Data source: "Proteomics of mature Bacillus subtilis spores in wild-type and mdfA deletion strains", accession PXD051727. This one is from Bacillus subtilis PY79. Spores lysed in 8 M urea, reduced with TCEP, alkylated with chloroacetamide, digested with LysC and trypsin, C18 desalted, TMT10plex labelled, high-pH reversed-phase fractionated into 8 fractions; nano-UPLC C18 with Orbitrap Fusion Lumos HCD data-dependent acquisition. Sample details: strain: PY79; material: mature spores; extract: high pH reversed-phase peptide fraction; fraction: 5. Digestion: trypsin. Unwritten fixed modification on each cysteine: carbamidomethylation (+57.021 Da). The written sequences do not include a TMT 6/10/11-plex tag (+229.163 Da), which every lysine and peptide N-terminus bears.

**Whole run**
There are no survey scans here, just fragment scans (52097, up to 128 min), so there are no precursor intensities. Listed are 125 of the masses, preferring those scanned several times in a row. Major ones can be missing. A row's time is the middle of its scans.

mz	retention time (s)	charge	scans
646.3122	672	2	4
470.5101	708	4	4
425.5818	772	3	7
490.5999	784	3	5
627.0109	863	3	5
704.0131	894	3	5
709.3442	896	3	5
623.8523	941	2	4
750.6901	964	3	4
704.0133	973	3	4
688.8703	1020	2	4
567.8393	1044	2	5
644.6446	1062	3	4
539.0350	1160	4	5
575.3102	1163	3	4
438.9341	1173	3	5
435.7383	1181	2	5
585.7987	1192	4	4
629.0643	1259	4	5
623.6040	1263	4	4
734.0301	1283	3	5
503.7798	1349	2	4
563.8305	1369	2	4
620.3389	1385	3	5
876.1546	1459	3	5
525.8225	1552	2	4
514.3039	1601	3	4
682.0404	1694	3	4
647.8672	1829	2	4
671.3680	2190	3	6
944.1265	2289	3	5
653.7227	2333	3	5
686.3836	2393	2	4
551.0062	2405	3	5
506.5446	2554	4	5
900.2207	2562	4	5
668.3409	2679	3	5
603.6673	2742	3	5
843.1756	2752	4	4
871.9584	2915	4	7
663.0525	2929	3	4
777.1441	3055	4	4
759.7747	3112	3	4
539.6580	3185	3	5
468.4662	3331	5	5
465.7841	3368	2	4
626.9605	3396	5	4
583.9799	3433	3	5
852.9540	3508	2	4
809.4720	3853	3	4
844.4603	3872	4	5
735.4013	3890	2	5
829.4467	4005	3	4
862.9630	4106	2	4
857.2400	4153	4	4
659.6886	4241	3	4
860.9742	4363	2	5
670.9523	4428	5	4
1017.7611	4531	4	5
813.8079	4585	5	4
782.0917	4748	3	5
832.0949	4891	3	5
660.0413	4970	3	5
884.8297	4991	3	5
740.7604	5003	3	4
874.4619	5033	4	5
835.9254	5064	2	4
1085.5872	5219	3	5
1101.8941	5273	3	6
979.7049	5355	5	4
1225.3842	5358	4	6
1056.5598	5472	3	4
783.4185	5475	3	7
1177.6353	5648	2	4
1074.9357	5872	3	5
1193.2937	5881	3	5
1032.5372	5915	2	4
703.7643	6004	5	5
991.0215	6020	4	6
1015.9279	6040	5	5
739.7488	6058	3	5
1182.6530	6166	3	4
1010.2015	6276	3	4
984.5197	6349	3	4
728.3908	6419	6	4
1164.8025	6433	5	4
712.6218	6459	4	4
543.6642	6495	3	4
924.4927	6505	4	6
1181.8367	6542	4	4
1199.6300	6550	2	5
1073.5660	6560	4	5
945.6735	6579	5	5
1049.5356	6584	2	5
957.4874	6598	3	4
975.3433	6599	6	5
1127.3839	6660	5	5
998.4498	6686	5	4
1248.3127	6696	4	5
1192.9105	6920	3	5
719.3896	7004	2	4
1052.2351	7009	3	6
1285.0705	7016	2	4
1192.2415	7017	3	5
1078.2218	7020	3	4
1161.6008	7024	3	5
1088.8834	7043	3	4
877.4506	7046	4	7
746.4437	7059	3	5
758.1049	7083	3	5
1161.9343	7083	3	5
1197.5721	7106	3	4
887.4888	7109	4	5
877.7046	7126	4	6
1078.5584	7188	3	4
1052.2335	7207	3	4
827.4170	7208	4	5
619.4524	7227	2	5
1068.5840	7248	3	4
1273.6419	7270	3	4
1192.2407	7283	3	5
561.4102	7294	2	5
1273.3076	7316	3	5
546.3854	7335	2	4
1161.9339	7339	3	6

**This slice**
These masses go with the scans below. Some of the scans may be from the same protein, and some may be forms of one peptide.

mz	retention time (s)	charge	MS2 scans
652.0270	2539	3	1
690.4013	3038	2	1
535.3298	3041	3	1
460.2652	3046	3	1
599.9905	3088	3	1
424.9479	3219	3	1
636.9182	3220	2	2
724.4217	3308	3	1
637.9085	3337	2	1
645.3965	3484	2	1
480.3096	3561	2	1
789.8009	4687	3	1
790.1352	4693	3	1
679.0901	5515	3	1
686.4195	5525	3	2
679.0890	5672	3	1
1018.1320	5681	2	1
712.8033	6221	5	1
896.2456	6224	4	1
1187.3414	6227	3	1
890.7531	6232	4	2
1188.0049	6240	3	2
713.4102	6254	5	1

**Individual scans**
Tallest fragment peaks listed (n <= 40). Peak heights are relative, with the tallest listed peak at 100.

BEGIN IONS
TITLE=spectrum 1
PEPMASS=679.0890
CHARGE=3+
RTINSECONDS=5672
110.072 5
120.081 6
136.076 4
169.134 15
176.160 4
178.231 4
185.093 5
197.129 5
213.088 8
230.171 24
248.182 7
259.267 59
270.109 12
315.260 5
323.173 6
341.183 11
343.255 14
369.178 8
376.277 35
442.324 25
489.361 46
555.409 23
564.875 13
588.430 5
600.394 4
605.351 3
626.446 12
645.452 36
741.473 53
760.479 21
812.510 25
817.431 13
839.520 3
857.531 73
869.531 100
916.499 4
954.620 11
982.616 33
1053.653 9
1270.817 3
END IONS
Best candidate: IVIADAGLPVPDGVLK, almost certain, 99%
Source protein: D-ribose pyranase (rbsD, P36946)
Peak identities:
169.134 → int PV-28
185.093 → int PD-28
197.129 → int PV
213.088 → int PD
230.171 → cleaved tag
270.109 → int PDG
315.260 → a1
343.255 → b1
369.178 → int VPDG
376.277 → y1
442.324 → b2
489.361 → y2
555.409 → b3
588.430 → y3
626.446 → b4
645.452 → y4
741.473 → b5
760.479 → y5
812.510 → b6
839.520 → y6-18
857.531 → y6
869.531 → b7
954.620 → a8
982.616 → b8
1053.653 → y8

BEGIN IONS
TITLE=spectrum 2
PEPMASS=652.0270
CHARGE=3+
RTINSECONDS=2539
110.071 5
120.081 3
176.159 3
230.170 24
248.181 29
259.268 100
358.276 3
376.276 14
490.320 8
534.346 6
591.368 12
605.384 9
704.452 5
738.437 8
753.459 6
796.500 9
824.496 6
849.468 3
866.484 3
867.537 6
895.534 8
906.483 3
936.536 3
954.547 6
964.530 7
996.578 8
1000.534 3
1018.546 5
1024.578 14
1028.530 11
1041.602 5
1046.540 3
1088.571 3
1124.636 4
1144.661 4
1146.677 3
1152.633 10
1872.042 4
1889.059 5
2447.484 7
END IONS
Best candidate: RM[+15.9949]GLNAAEQFTNK, highly likely, 90%
Source protein: HPr kinase/phosphorylase (hprK, O34483)
Peak identities:
120.081 → F immonium
230.170 → cleaved tag
358.276 → a1
376.276 → y1
490.320 → y2
591.368 → y3
738.437 → y4
753.459 → b5-64
824.496 → b6-64
849.468 → y5-17
895.534 → b7-64
1024.578 → b8-64
1088.571 → b8
1152.633 → b9-64

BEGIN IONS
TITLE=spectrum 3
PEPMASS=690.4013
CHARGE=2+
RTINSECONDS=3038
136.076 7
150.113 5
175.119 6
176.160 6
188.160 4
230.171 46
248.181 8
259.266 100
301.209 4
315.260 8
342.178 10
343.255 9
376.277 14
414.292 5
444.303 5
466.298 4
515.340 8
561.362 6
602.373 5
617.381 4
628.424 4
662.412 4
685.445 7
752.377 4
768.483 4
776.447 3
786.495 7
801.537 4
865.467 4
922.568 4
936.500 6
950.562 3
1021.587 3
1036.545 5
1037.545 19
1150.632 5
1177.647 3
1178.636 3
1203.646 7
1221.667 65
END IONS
Best candidate: ITAIGTYAPSR picked at isotope +1, almost certain, 99%
Source protein: Beta-ketoacyl-[acyl-carrier-protein] synthase III 2 (fabHB, O07600)
Peak identities:
136.076 → Y immonium
175.119 → y1
230.171 → cleaved tag
315.260 → a1
342.178 → y3-17
343.255 → b1
444.303 → b2
515.340 → b3
628.424 → b4
685.445 → b5
768.483 → b6-18
786.495 → b6
1036.545 → y10
1037.545 → y10 13C

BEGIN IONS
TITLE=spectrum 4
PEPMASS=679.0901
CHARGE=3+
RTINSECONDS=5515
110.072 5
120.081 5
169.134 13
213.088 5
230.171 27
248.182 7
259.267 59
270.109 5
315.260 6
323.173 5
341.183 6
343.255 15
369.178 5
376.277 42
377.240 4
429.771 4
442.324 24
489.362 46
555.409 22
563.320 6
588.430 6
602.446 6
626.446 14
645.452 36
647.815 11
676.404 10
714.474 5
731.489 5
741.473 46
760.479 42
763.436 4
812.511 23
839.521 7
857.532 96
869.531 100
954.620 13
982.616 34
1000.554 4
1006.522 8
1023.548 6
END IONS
The same precursor as scan 1, but 3 min earlier. Recurring here: scan 1's b7, b8, y1, y2, y3, y4, y5 and y6.
Best candidate: IVIADAGLPVPDGVLK, almost certain, 99%
Source protein: D-ribose pyranase (rbsD, P36946)
Peak identities:
213.088 → int PD
230.171 → cleaved tag
270.109 → int PDG
315.260 → a1
343.255 → b1
369.178 → int VPDG
376.277 → y1
442.324 → b2
489.362 → y2
555.409 → b3
588.430 → y3
626.446 → b4
645.452 → y4
741.473 → b5
760.479 → y5
812.511 → b6
839.521 → y6-18
857.532 → y6
869.531 → b7
954.620 → a8
982.616 → b8

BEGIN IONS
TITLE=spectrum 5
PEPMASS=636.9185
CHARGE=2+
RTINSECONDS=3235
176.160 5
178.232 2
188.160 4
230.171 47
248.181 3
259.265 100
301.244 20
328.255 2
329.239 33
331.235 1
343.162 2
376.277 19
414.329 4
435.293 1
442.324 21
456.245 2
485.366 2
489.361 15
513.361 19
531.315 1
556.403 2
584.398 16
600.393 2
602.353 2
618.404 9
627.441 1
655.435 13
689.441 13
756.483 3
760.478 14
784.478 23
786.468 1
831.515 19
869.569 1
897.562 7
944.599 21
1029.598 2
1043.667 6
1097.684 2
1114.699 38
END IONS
Best candidate: VIAAAEIK, almost certain, 99%
Source protein: D-ribose pyranase (rbsD, P36946)
Peak identities:
230.171 → cleaved tag
301.244 → a1
329.239 → b1
343.162 → int AAAE
376.277 → y1
414.329 → a2
442.324 → b2
485.366 → a3
489.361 → y2
513.361 → b3
556.403 → a4
584.398 → b4
600.393 → y3-18
618.404 → y3
627.441 → a5
655.435 → b5
689.441 → y4
756.483 → a6
760.478 → y5
784.478 → b6
831.515 → y6
869.569 → a7
897.562 → b7
944.599 → y7

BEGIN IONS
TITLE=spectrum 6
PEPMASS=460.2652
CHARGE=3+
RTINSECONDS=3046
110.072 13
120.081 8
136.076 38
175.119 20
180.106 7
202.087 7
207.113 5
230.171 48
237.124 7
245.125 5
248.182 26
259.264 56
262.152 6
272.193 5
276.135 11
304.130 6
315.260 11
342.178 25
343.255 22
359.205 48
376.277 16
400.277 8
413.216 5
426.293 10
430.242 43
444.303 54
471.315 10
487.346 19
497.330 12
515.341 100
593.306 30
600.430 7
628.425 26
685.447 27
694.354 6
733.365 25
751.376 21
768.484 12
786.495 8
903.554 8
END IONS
Best candidate: ITAIGTYAPSR, highly likely, 90%
Source protein: Beta-ketoacyl-[acyl-carrier-protein] synthase III 2 (fabHB, O07600)
Peak identities:
136.076 → Y immonium
175.119 → y1
180.106 → y3^2
207.113 → y4-17^2
230.171 → cleaved tag
245.125 → y2-17
262.152 → y2
315.260 → a1
342.178 → y3-17
343.255 → b1
359.205 → y3
413.216 → y4-17
426.293 → b2-18
430.242 → y4
444.303 → b2
487.346 → a3
497.330 → b3-18
515.341 → b3
593.306 → y5
600.430 → a4
628.425 → b4
685.447 → b5
694.354 → y6
733.365 → y7-18
751.376 → y7
768.484 → b6-18
786.495 → b6

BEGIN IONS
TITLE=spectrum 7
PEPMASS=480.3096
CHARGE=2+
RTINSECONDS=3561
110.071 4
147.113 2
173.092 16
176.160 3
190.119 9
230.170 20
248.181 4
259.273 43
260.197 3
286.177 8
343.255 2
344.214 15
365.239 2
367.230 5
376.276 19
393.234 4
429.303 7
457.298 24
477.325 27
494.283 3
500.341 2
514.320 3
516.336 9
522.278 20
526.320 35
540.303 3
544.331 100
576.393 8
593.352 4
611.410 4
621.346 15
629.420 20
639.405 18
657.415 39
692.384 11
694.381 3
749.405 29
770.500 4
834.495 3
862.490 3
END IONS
Best candidate: no peptide assigned

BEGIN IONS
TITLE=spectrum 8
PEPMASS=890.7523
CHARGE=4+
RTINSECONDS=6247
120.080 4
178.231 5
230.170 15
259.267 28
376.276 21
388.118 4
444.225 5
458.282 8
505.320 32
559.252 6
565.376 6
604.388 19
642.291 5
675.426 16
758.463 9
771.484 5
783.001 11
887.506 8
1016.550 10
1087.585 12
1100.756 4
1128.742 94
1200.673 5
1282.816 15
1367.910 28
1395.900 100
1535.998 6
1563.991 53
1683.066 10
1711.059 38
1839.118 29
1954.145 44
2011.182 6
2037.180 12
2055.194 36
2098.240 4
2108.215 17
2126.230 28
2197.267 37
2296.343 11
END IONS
Best candidate: IDLSLKPGLPAFQDTAAVLAEEM[+15.9949]AVEK, almost certain, 99%
Source protein: D-ribose pyranase (rbsD, P36946)
Peak identities:
120.080 → F immonium
230.170 → cleaved tag
376.276 → y1
444.225 → int PAFQ
458.282 → b2
505.320 → y2
559.252 → int PAFQD
604.388 → y3
675.426 → y4
758.463 → y5-64
771.484 → b5
887.506 → y6-64
1016.550 → y7-64
1087.585 → y8-64
1128.742 → b6
1200.673 → y9-64
1282.816 → b8
1367.910 → a9
1395.900 → b9
1535.998 → a11
1563.991 → b11
1683.066 → a12
1711.059 → b12
1839.118 → b13
1954.145 → b14
2037.180 → b15-18
2055.194 → b15
2098.240 → a16
2108.215 → b16-18
2126.230 → b16
2197.267 → b17
2296.343 → b18

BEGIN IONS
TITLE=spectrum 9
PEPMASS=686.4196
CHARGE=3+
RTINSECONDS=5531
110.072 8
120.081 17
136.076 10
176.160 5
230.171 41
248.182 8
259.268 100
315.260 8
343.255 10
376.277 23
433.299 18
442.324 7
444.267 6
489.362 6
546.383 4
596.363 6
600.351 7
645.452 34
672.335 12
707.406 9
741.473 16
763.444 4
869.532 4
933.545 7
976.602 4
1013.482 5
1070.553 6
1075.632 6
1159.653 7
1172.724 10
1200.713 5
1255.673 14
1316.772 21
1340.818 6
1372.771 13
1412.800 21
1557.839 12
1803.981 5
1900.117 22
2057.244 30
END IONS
Compared with scan 4, the neutral mass is about 21.99 Da heavier. The peaks in common include that scan's b1, b2, b5, b7, y1, y2 and y4.
Best candidate: IVIADAGLPVPDGVLK + a sodium ion in place of a proton (+21.982 Da) (site open), highly likely, 90%
Source protein: D-ribose pyranase (rbsD, P36946)
Peak identities:
230.171 → cleaved tag
315.260 → a1
343.255 → b1
376.277 → y1
442.324 → b2
489.362 → y2
645.452 → y4
707.406 → y12-18^2
741.473 → b5
869.532 → b7
1075.632 → y8
1316.772 → y11
1412.800 → b12
2057.244 → precursor

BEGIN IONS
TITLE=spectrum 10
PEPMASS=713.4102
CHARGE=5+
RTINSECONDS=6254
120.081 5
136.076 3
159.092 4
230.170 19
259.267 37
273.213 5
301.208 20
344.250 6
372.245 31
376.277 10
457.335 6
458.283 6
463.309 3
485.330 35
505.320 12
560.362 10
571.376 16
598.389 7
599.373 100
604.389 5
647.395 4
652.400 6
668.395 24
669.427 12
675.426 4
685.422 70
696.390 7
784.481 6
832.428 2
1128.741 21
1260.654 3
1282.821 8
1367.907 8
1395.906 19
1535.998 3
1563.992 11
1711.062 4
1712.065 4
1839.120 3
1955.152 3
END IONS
Best candidate: IDLSLKPGLPAFQDTAAVLAEEM[+15.9949]AVEK picked at isotope +3, highly likely, 90%
Source protein: D-ribose pyranase (rbsD, P36946)
Peak identities:
120.081 → F immonium
230.170 → cleaved tag
376.277 → y1
458.283 → b2
505.320 → y2
604.389 → y3
675.426 → y4
1128.741 → b6
1282.821 → b8
1367.907 → a9
1395.906 → b9
1535.998 → a11
1563.992 → b11
1711.062 → b12
1712.065 → b12 13C
1839.120 → b13

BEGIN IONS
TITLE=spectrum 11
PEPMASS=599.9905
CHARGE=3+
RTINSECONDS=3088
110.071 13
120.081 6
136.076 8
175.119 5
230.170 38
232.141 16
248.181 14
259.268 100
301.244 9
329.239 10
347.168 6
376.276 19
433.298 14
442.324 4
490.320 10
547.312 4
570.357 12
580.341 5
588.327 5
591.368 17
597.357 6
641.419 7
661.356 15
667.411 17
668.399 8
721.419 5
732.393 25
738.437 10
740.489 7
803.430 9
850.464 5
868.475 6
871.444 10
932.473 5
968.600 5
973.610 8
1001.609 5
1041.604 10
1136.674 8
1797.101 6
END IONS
Against scan 2, this peptide measures about 156.11 Da lighter. Shared peaks include that scan's y1, y2, y3 and y4. Shifted by that mass: scan 2's b8 to 932.473 (b7 here).
Best candidate: M[+15.9949]GLNAAEQFTNK, almost certain, 99%
Source protein: HPr kinase/phosphorylase (hprK, O34483)
Peak identities:
120.081 → F immonium
230.170 → cleaved tag
376.276 → y1
490.320 → y2
547.312 → b3
591.368 → y3
597.357 → b4-64
661.356 → b4
668.399 → b5-64
732.393 → b5
738.437 → y4
803.430 → b6
868.475 → b7-64
932.473 → b7
Further peaks fit a co-eluting peptide: VLAAGVIDGR/2 at m/z 600.37, with y1 175.119, y2 232.141, y3 347.168, b2 442.324, b5 641.419, b6 740.489, b8 968.600

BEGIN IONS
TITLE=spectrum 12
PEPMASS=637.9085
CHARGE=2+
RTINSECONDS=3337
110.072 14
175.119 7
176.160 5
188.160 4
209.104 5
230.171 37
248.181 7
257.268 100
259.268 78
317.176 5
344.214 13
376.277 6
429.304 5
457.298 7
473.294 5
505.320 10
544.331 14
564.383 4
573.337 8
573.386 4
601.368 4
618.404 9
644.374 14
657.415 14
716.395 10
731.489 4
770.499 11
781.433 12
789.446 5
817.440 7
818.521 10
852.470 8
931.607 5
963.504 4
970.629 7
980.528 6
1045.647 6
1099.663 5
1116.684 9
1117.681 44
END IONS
Best candidate: NTVLIEK, more likely than not, 70%
Source protein: Transposase (J5227_18640, A0A8I1WG82), if the peptide is right
Peak identities:
230.171 → cleaved tag
344.214 → b1
376.277 → y1
457.298 → y6-18^2
505.320 → y2
544.331 → b3
618.404 → y3
657.415 → b4
731.489 → y4
770.499 → b5
931.607 → y6

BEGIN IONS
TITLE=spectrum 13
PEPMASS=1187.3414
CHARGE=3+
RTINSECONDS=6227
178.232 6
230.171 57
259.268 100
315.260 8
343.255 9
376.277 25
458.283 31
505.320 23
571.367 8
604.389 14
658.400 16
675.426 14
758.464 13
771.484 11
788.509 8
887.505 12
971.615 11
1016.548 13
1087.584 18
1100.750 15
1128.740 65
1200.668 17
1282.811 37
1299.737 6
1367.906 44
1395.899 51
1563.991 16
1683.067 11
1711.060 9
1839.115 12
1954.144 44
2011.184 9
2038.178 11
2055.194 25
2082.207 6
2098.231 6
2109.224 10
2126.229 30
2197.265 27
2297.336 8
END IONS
Same neutral mass as scan 8, at another charge and at about the same time. The peaks in common include that scan's b14, b15, b16, b17, y1, y2, y3 and y4.
Best candidate: IDLSLKPGLPAFQDTAAVLAEEM[+15.9949]AVEK, highly likely, 90%
Source protein: D-ribose pyranase (rbsD, P36946)
Peak identities:
230.171 → cleaved tag
315.260 → a1
343.255 → b1
376.277 → y1
458.283 → b2
505.320 → y2
571.367 → b3
604.389 → y3
658.400 → b4
675.426 → y4
758.464 → y5-64
771.484 → b5
887.505 → y6-64
1016.548 → y7-64
1087.584 → y8-64
1100.750 → a6
1128.740 → b6
1200.668 → y9-64
1282.811 → b8
1299.737 → y10-64
1367.906 → a9
1395.899 → b9
1563.991 → b11
1683.067 → a12
1711.060 → b12
1839.115 → b13
1954.144 → b14
2038.178 → b15-17
2055.194 → b15
2098.231 → a16
2126.229 → b16
2197.265 → b17

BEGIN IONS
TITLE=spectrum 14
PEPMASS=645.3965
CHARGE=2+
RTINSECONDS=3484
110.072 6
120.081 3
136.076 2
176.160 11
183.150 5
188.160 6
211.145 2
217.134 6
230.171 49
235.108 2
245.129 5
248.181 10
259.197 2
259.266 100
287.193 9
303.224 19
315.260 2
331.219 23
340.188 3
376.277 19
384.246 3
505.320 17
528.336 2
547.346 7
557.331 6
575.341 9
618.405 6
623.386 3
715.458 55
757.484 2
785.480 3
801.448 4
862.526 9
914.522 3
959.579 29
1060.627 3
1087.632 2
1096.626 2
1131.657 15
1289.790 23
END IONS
Best candidate: TPFPIEK, almost certain, 99%
Source protein: Beta-ketoacyl-[acyl-carrier-protein] synthase III 2 (fabHB, O07600)
Peak identities:
120.081 → F immonium
183.150 → int PI-28
211.145 → int PI
217.134 → int PF-28
230.171 → cleaved tag
245.129 → int PF
303.224 → a1
331.219 → b1
340.188 → int PIE
376.277 → y1
505.320 → y2
547.346 → a3
557.331 → b3-18
575.341 → b3
618.405 → y3
715.458 → y4
757.484 → a5
785.480 → b5
862.526 → y5
914.522 → b6
959.579 → y6
1289.790 → precursor

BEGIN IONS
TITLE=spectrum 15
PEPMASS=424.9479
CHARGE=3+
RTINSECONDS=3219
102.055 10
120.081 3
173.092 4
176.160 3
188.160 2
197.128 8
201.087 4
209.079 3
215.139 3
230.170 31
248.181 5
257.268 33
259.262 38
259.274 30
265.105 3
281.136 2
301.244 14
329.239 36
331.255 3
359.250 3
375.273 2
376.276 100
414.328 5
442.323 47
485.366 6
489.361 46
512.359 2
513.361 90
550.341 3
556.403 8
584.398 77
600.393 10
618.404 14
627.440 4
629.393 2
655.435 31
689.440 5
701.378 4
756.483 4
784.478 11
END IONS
Same neutral mass as scan 5, at another charge and at about the same time. The peaks in common include that scan's b3, b4, b5, b6, y1, y2, y3 and y4.
Best candidate: VIAAAEIK, almost certain, 99%
Source protein: D-ribose pyranase (rbsD, P36946)
Peak identities:
102.055 → E immonium
173.092 → int AE-28
201.087 → int AE
230.170 → cleaved tag
301.244 → a1
329.239 → b1
359.250 → y1-17
376.276 → y1
414.328 → a2
442.323 → b2
485.366 → a3
489.361 → y2
513.361 → b3
556.403 → a4
584.398 → b4
600.393 → y3-18
618.404 → y3
627.440 → a5
655.435 → b5
689.440 → y4
756.483 → a6
784.478 → b6

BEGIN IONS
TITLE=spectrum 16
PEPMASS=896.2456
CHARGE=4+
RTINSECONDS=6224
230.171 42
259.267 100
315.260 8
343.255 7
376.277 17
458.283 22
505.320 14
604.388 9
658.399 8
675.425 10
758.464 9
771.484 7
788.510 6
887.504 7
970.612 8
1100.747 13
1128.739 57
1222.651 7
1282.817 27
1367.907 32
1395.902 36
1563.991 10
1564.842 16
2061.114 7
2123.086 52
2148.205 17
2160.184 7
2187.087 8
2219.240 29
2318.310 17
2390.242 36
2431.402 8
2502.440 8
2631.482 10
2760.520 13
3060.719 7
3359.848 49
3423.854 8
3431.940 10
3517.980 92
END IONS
Compared with scan 13, this peptide measures about 21.95 Da heavier. Recurring here: that scan's b6, b8, b9, b11, y1, y2, y3 and y4. Shifted by that mass: that scan's b16 to 2148.205, b17 to 2219.240.
Best candidate: IDLSLKPGLPAFQDTAAVLAEEM[+15.9949]AVEK and a sodium ion in place of a proton (+21.982 Da), position not fixed by the fragments, highly likely, 90%
Source protein: D-ribose pyranase (rbsD, P36946)
Peak identities:
230.171 → cleaved tag
315.260 → a1
343.255 → b1
376.277 → y1
458.283 → b2
505.320 → y2
604.388 → y3
658.399 → b4
675.425 → y4
758.464 → y5-64
771.484 → b5
887.504 → y6-64
1100.747 → a6
1128.739 → b6
1282.817 → b8
1367.907 → a9
1395.902 → b9
1563.991 → b11
2123.086 → y18-64
2148.205 → b16
2187.087 → y18
2219.240 → b17
2318.310 → b18
2390.242 → y21-64
2431.402 → b19
2502.440 → b20
2631.482 → b21
2760.520 → b22
3060.719 → y25-64

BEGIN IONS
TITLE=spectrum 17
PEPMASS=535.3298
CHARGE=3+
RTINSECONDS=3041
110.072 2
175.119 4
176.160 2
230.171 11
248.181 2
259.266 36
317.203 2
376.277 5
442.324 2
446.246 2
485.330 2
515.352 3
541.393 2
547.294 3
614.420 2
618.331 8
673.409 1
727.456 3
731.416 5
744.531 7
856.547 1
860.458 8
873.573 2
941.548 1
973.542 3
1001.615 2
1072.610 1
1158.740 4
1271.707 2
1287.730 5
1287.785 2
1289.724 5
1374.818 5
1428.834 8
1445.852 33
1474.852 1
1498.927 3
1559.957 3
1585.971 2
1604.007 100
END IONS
Best candidate: SETALELVKR, almost certain, 99%
Source protein: HPr kinase/phosphorylase (hprK, O34483)
Peak identities:
175.119 → y1
230.171 → cleaved tag
317.203 → b1
446.246 → b2
515.352 → y2-17
547.294 → b3
614.420 → y3-17
618.331 → b4
731.416 → b5
744.531 → y4
856.547 → y5-17
860.458 → b6
873.573 → y5
973.542 → b7
1072.610 → b8
1158.740 → y8
1287.785 → y9

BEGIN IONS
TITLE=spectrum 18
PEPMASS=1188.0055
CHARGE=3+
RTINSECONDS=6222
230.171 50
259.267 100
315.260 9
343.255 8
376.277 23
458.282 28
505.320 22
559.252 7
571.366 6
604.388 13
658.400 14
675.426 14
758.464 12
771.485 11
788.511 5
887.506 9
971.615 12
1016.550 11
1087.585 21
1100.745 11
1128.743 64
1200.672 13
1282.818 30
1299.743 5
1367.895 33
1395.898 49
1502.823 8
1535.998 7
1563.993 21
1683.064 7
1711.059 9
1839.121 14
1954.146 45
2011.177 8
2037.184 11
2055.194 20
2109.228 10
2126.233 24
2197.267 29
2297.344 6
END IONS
Best candidate: IDLSLKPGLPAFQDTAAVLAEEM[+15.9949]AVEK picked at isotope +2, almost certain, 99%
Source protein: D-ribose pyranase (rbsD, P36946)
Peak identities:
230.171 → cleaved tag
315.260 → a1
343.255 → b1
376.277 → y1
458.282 → b2
505.320 → y2
559.252 → int PAFQD
571.366 → b3
604.388 → y3
658.400 → b4
675.426 → y4
758.464 → y5-64
771.485 → b5
887.506 → y6-64
1016.550 → y7-64
1087.585 → y8-64
1100.745 → a6
1128.743 → b6
1200.672 → y9-64
1282.818 → b8
1299.743 → y10-64
1395.898 → b9
1535.998 → a11
1563.993 → b11
1683.064 → a12
1711.059 → b12
1839.121 → b13
1954.146 → b14
2037.184 → b15-18
2055.194 → b15
2126.233 → b16
2197.267 → b17

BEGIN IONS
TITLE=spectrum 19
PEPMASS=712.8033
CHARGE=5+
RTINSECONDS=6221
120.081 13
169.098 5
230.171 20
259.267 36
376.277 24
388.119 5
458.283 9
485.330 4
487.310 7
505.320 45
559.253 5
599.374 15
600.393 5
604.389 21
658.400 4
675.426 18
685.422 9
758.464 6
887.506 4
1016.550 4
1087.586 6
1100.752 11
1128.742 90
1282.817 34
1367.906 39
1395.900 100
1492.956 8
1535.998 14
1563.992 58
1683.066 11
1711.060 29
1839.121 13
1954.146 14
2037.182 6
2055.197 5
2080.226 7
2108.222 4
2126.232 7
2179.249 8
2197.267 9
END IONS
The same neutral mass as scan 8, at another charge and at about the same time. Shared peaks include that scan's b14, b15, b16, b17, y1, y2, y3 and y4.
Best candidate: IDLSLKPGLPAFQDTAAVLAEEM[+15.9949]AVEK, almost certain, 99%
Source protein: D-ribose pyranase (rbsD, P36946)
Peak identities:
120.081 → F immonium
169.098 → int PA
230.171 → cleaved tag
376.277 → y1
458.283 → b2
487.310 → y2-18
505.320 → y2
559.253 → int PAFQD
604.389 → y3
658.400 → b4
675.426 → y4
758.464 → y5-64
887.506 → y6-64
1016.550 → y7-64
1087.586 → y8-64
1100.752 → a6
1128.742 → b6
1282.817 → b8
1367.906 → a9
1395.900 → b9
1492.956 → b10
1535.998 → a11
1563.992 → b11
1683.066 → a12
1711.060 → b12
1839.121 → b13
1954.146 → b14
2037.182 → b15-18
2055.197 → b15
2108.222 → b16-18
2126.232 → b16
2179.249 → b17-18
2197.267 → b17

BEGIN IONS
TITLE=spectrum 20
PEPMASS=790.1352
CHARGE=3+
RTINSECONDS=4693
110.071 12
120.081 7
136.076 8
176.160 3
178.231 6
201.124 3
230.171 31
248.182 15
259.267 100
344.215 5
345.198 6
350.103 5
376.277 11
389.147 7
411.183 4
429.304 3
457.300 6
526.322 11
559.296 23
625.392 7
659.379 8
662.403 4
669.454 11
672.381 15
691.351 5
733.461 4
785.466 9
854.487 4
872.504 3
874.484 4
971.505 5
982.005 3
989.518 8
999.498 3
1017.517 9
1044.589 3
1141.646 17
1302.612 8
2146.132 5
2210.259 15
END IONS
Best candidate: DVDLISFTGGIETGKK picked at isotope +1, highly likely, 90%
Source protein: Betaine aldehyde dehydrogenase (gbsA, P71016)
Peak identities:
120.081 → F immonium
230.171 → cleaved tag
345.198 → b1
376.277 → y1
559.296 → b3
672.381 → b4
785.466 → b5
854.487 → b6-18
872.504 → b6

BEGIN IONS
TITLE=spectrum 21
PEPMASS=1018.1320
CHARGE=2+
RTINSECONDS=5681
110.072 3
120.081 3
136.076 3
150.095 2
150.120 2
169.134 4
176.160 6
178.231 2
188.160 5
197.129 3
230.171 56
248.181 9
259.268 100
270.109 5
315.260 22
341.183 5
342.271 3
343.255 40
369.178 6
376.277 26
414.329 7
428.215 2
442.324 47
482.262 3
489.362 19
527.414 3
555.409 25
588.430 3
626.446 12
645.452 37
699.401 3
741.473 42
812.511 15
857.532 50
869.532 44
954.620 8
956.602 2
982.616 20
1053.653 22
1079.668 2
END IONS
The same neutral mass as scan 4, at another charge, but 3 min later. Recurring here: scan 4's b6, b7, b8, y1, y2, y3, y4 and y6.
Best candidate: IVIADAGLPVPDGVLK, almost certain, 99%
Source protein: D-ribose pyranase (rbsD, P36946)
Peak identities:
169.134 → int PV-28
197.129 → int PV
230.171 → cleaved tag
270.109 → int PDG
315.260 → a1
343.255 → b1
369.178 → int VPDG
376.277 → y1
414.329 → a2
442.324 → b2
482.262 → int PDGVL
489.362 → y2
527.414 → a3
555.409 → b3
588.430 → y3
626.446 → b4
645.452 → y4
741.473 → b5
812.511 → b6
857.532 → y6
869.532 → b7
954.620 → a8
956.602 → y7
982.616 → b8
1053.653 → y8
1079.668 → b9

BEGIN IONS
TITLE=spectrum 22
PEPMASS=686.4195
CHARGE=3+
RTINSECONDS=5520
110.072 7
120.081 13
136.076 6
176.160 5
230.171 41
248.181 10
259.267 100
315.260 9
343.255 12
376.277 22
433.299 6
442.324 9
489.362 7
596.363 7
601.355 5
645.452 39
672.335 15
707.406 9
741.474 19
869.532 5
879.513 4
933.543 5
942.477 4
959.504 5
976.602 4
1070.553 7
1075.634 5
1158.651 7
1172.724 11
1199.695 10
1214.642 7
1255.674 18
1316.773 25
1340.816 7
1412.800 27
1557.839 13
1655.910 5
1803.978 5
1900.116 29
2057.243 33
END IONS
Same precursor as scan 9 and at about the same time. Shared peaks include that scan's b5, b7, b12, y1, y2, y4, y8 and y11.
Best candidate: IVIADAGLPVPDGVLK plus a sodium ion in place of a proton (+21.982 Da), site not determined, highly likely, 90%
Source protein: D-ribose pyranase (rbsD, P36946)
Peak identities:
230.171 → cleaved tag
315.260 → a1
343.255 → b1
376.277 → y1
442.324 → b2
489.362 → y2
645.452 → y4
707.406 → y12-18^2
741.474 → b5
869.532 → b7
879.513 → y6
1075.634 → y8
1316.773 → y11
1412.800 → b12
2057.243 → precursor

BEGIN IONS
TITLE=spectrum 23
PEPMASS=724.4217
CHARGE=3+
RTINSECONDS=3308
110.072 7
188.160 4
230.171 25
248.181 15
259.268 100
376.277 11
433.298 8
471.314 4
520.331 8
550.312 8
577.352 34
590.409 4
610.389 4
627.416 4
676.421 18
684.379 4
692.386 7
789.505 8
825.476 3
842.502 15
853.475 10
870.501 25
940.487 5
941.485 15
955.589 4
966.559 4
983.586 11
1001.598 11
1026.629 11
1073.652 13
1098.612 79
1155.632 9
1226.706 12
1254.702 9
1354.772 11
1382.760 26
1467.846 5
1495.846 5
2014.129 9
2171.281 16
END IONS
Best candidate: AGLRNEIN[+0.9840]GVQLVGSGK, almost certain, 99%
Source protein: Beta-ketoacyl-[acyl-carrier-protein] synthase III 2 (fabHB, O07600)
Peak identities:
230.171 → cleaved tag
376.277 → y1
433.298 → y2
471.314 → b3
520.331 → y3
577.352 → y4
610.389 → b4-17
627.416 → b4
676.421 → y5
789.505 → y6
842.502 → a6
853.475 → b6-17
870.501 → b6
955.589 → a7
966.559 → b7-17
983.586 → b7
1073.652 → y9
1098.612 → b8
1155.632 → b9
1226.706 → a10
1254.702 → b10
1354.772 → a11
1382.760 → b11
1467.846 → a12
1495.846 → b12

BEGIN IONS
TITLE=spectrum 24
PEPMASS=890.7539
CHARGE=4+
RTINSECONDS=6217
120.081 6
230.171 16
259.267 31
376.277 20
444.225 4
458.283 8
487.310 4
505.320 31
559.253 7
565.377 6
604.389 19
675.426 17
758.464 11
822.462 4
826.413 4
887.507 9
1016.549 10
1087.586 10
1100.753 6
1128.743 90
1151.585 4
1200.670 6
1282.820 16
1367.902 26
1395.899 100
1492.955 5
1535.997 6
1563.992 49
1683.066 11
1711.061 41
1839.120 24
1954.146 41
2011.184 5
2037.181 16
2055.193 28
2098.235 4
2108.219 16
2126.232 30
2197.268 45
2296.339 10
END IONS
Same neutral mass as scan 19, in a different charge state and at about the same time. The peaks in common include scan 19's b14, b15, b16, b17, y1, y2, y3 and y4.
Best candidate: IDLSLKPGLPAFQDTAAVLAEEM[+15.9949]AVEK, almost certain, 99%
Source protein: D-ribose pyranase (rbsD, P36946)
Peak identities:
120.081 → F immonium
230.171 → cleaved tag
376.277 → y1
444.225 → int PAFQ
458.283 → b2
487.310 → y2-18
505.320 → y2
559.253 → int PAFQD
604.389 → y3
675.426 → y4
758.464 → y5-64
822.462 → y5
887.507 → y6-64
1016.549 → y7-64
1087.586 → y8-64
1100.753 → a6
1128.743 → b6
1151.585 → y8
1200.670 → y9-64
1282.820 → b8
1367.902 → a9
1395.899 → b9
1492.955 → b10
1535.997 → a11
1563.992 → b11
1683.066 → a12
1711.061 → b12
1839.120 → b13
1954.146 → b14
2037.181 → b15-18
2055.193 → b15
2098.235 → a16
2108.219 → b16-18
2126.232 → b16
2197.268 → b17
2296.339 → b18

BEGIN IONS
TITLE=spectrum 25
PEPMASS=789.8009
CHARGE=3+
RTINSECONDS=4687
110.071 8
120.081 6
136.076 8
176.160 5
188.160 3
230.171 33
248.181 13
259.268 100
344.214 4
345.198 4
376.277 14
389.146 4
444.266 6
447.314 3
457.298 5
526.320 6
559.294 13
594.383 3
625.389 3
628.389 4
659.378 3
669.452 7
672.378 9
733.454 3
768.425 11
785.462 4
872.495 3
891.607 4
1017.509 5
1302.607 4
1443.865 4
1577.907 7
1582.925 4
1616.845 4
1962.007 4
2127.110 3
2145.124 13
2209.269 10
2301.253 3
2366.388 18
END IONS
Best candidate: DVDLISFTGGIETGKK, highly likely, 90%
Source protein: Betaine aldehyde dehydrogenase (gbsA, P71016)
Peak identities:
120.081 → F immonium
230.171 → cleaved tag
345.198 → b1
376.277 → y1
444.266 → b2
559.294 → b3
672.378 → b4
785.462 → b5
872.495 → b6
891.607 → y4
1582.925 → y11
1616.845 → b14-18

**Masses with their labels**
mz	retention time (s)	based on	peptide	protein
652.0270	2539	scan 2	RM[+15.9949]GLNAAEQFTNK	hprK
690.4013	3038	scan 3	ITAIGTYAPSR picked at isotope +1	fabHB
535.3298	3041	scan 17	SETALELVKR	hprK
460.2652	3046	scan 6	ITAIGTYAPSR	fabHB
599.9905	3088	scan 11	M[+15.9949]GLNAAEQFTNK	hprK
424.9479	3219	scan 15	VIAAAEIK	rbsD
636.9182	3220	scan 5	VIAAAEIK	rbsD
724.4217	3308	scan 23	AGLRNEIN[+0.9840]GVQLVGSGK	fabHB
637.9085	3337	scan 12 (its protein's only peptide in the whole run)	NTVLIEK (uncertain)	Transposase (A0A8I1WG82), if the peptide is right (rests on one peptide)
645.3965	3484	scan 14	TPFPIEK	fabHB
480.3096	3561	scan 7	unlabelled	-
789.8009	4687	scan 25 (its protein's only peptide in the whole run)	DVDLISFTGGIETGKK	gbsA (rests on one peptide)
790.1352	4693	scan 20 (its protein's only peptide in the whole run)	DVDLISFTGGIETGKK picked at isotope +1	gbsA (rests on one peptide)
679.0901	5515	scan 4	IVIADAGLPVPDGVLK	rbsD
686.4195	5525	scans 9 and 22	IVIADAGLPVPDGVLK plus a sodium ion in place of a proton (+21.982 Da), site not determined	rbsD
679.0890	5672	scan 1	IVIADAGLPVPDGVLK	rbsD
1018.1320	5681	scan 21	IVIADAGLPVPDGVLK	rbsD
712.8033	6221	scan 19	IDLSLKPGLPAFQDTAAVLAEEM[+15.9949]AVEK	rbsD
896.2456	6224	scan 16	IDLSLKPGLPAFQDTAAVLAEEM[+15.9949]AVEK + a sodium ion in place of a proton (+21.982 Da) (site open)	rbsD
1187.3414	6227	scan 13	IDLSLKPGLPAFQDTAAVLAEEM[+15.9949]AVEK	rbsD
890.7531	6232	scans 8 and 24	IDLSLKPGLPAFQDTAAVLAEEM[+15.9949]AVEK	rbsD
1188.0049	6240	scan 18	IDLSLKPGLPAFQDTAAVLAEEM[+15.9949]AVEK picked at isotope +2	rbsD
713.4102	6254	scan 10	IDLSLKPGLPAFQDTAAVLAEEM[+15.9949]AVEK picked at isotope +3	rbsD

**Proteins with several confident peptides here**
- Scans 1, 4, 5, 8, 9, 10, 13, 15, 16, 18, 19, 21, 22 and 24: 3 peptides of D-ribose pyranase (rbsD, P36946). These scans cover residues 24-74 of its 131 residues.
- Scans 2, 11 and 17: 3 peptides of HPr kinase/phosphorylase (hprK, O34483). These scans cover residues 160-169 and 286-298 of its 310 residues.
- Scans 3, 6, 14 and 23: 3 peptides of Beta-ketoacyl-[acyl-carrier-protein] synthase III 2 (fabHB, O07600). These scans cover residues 6-16, 194-210 and 264-270 of its 325 residues.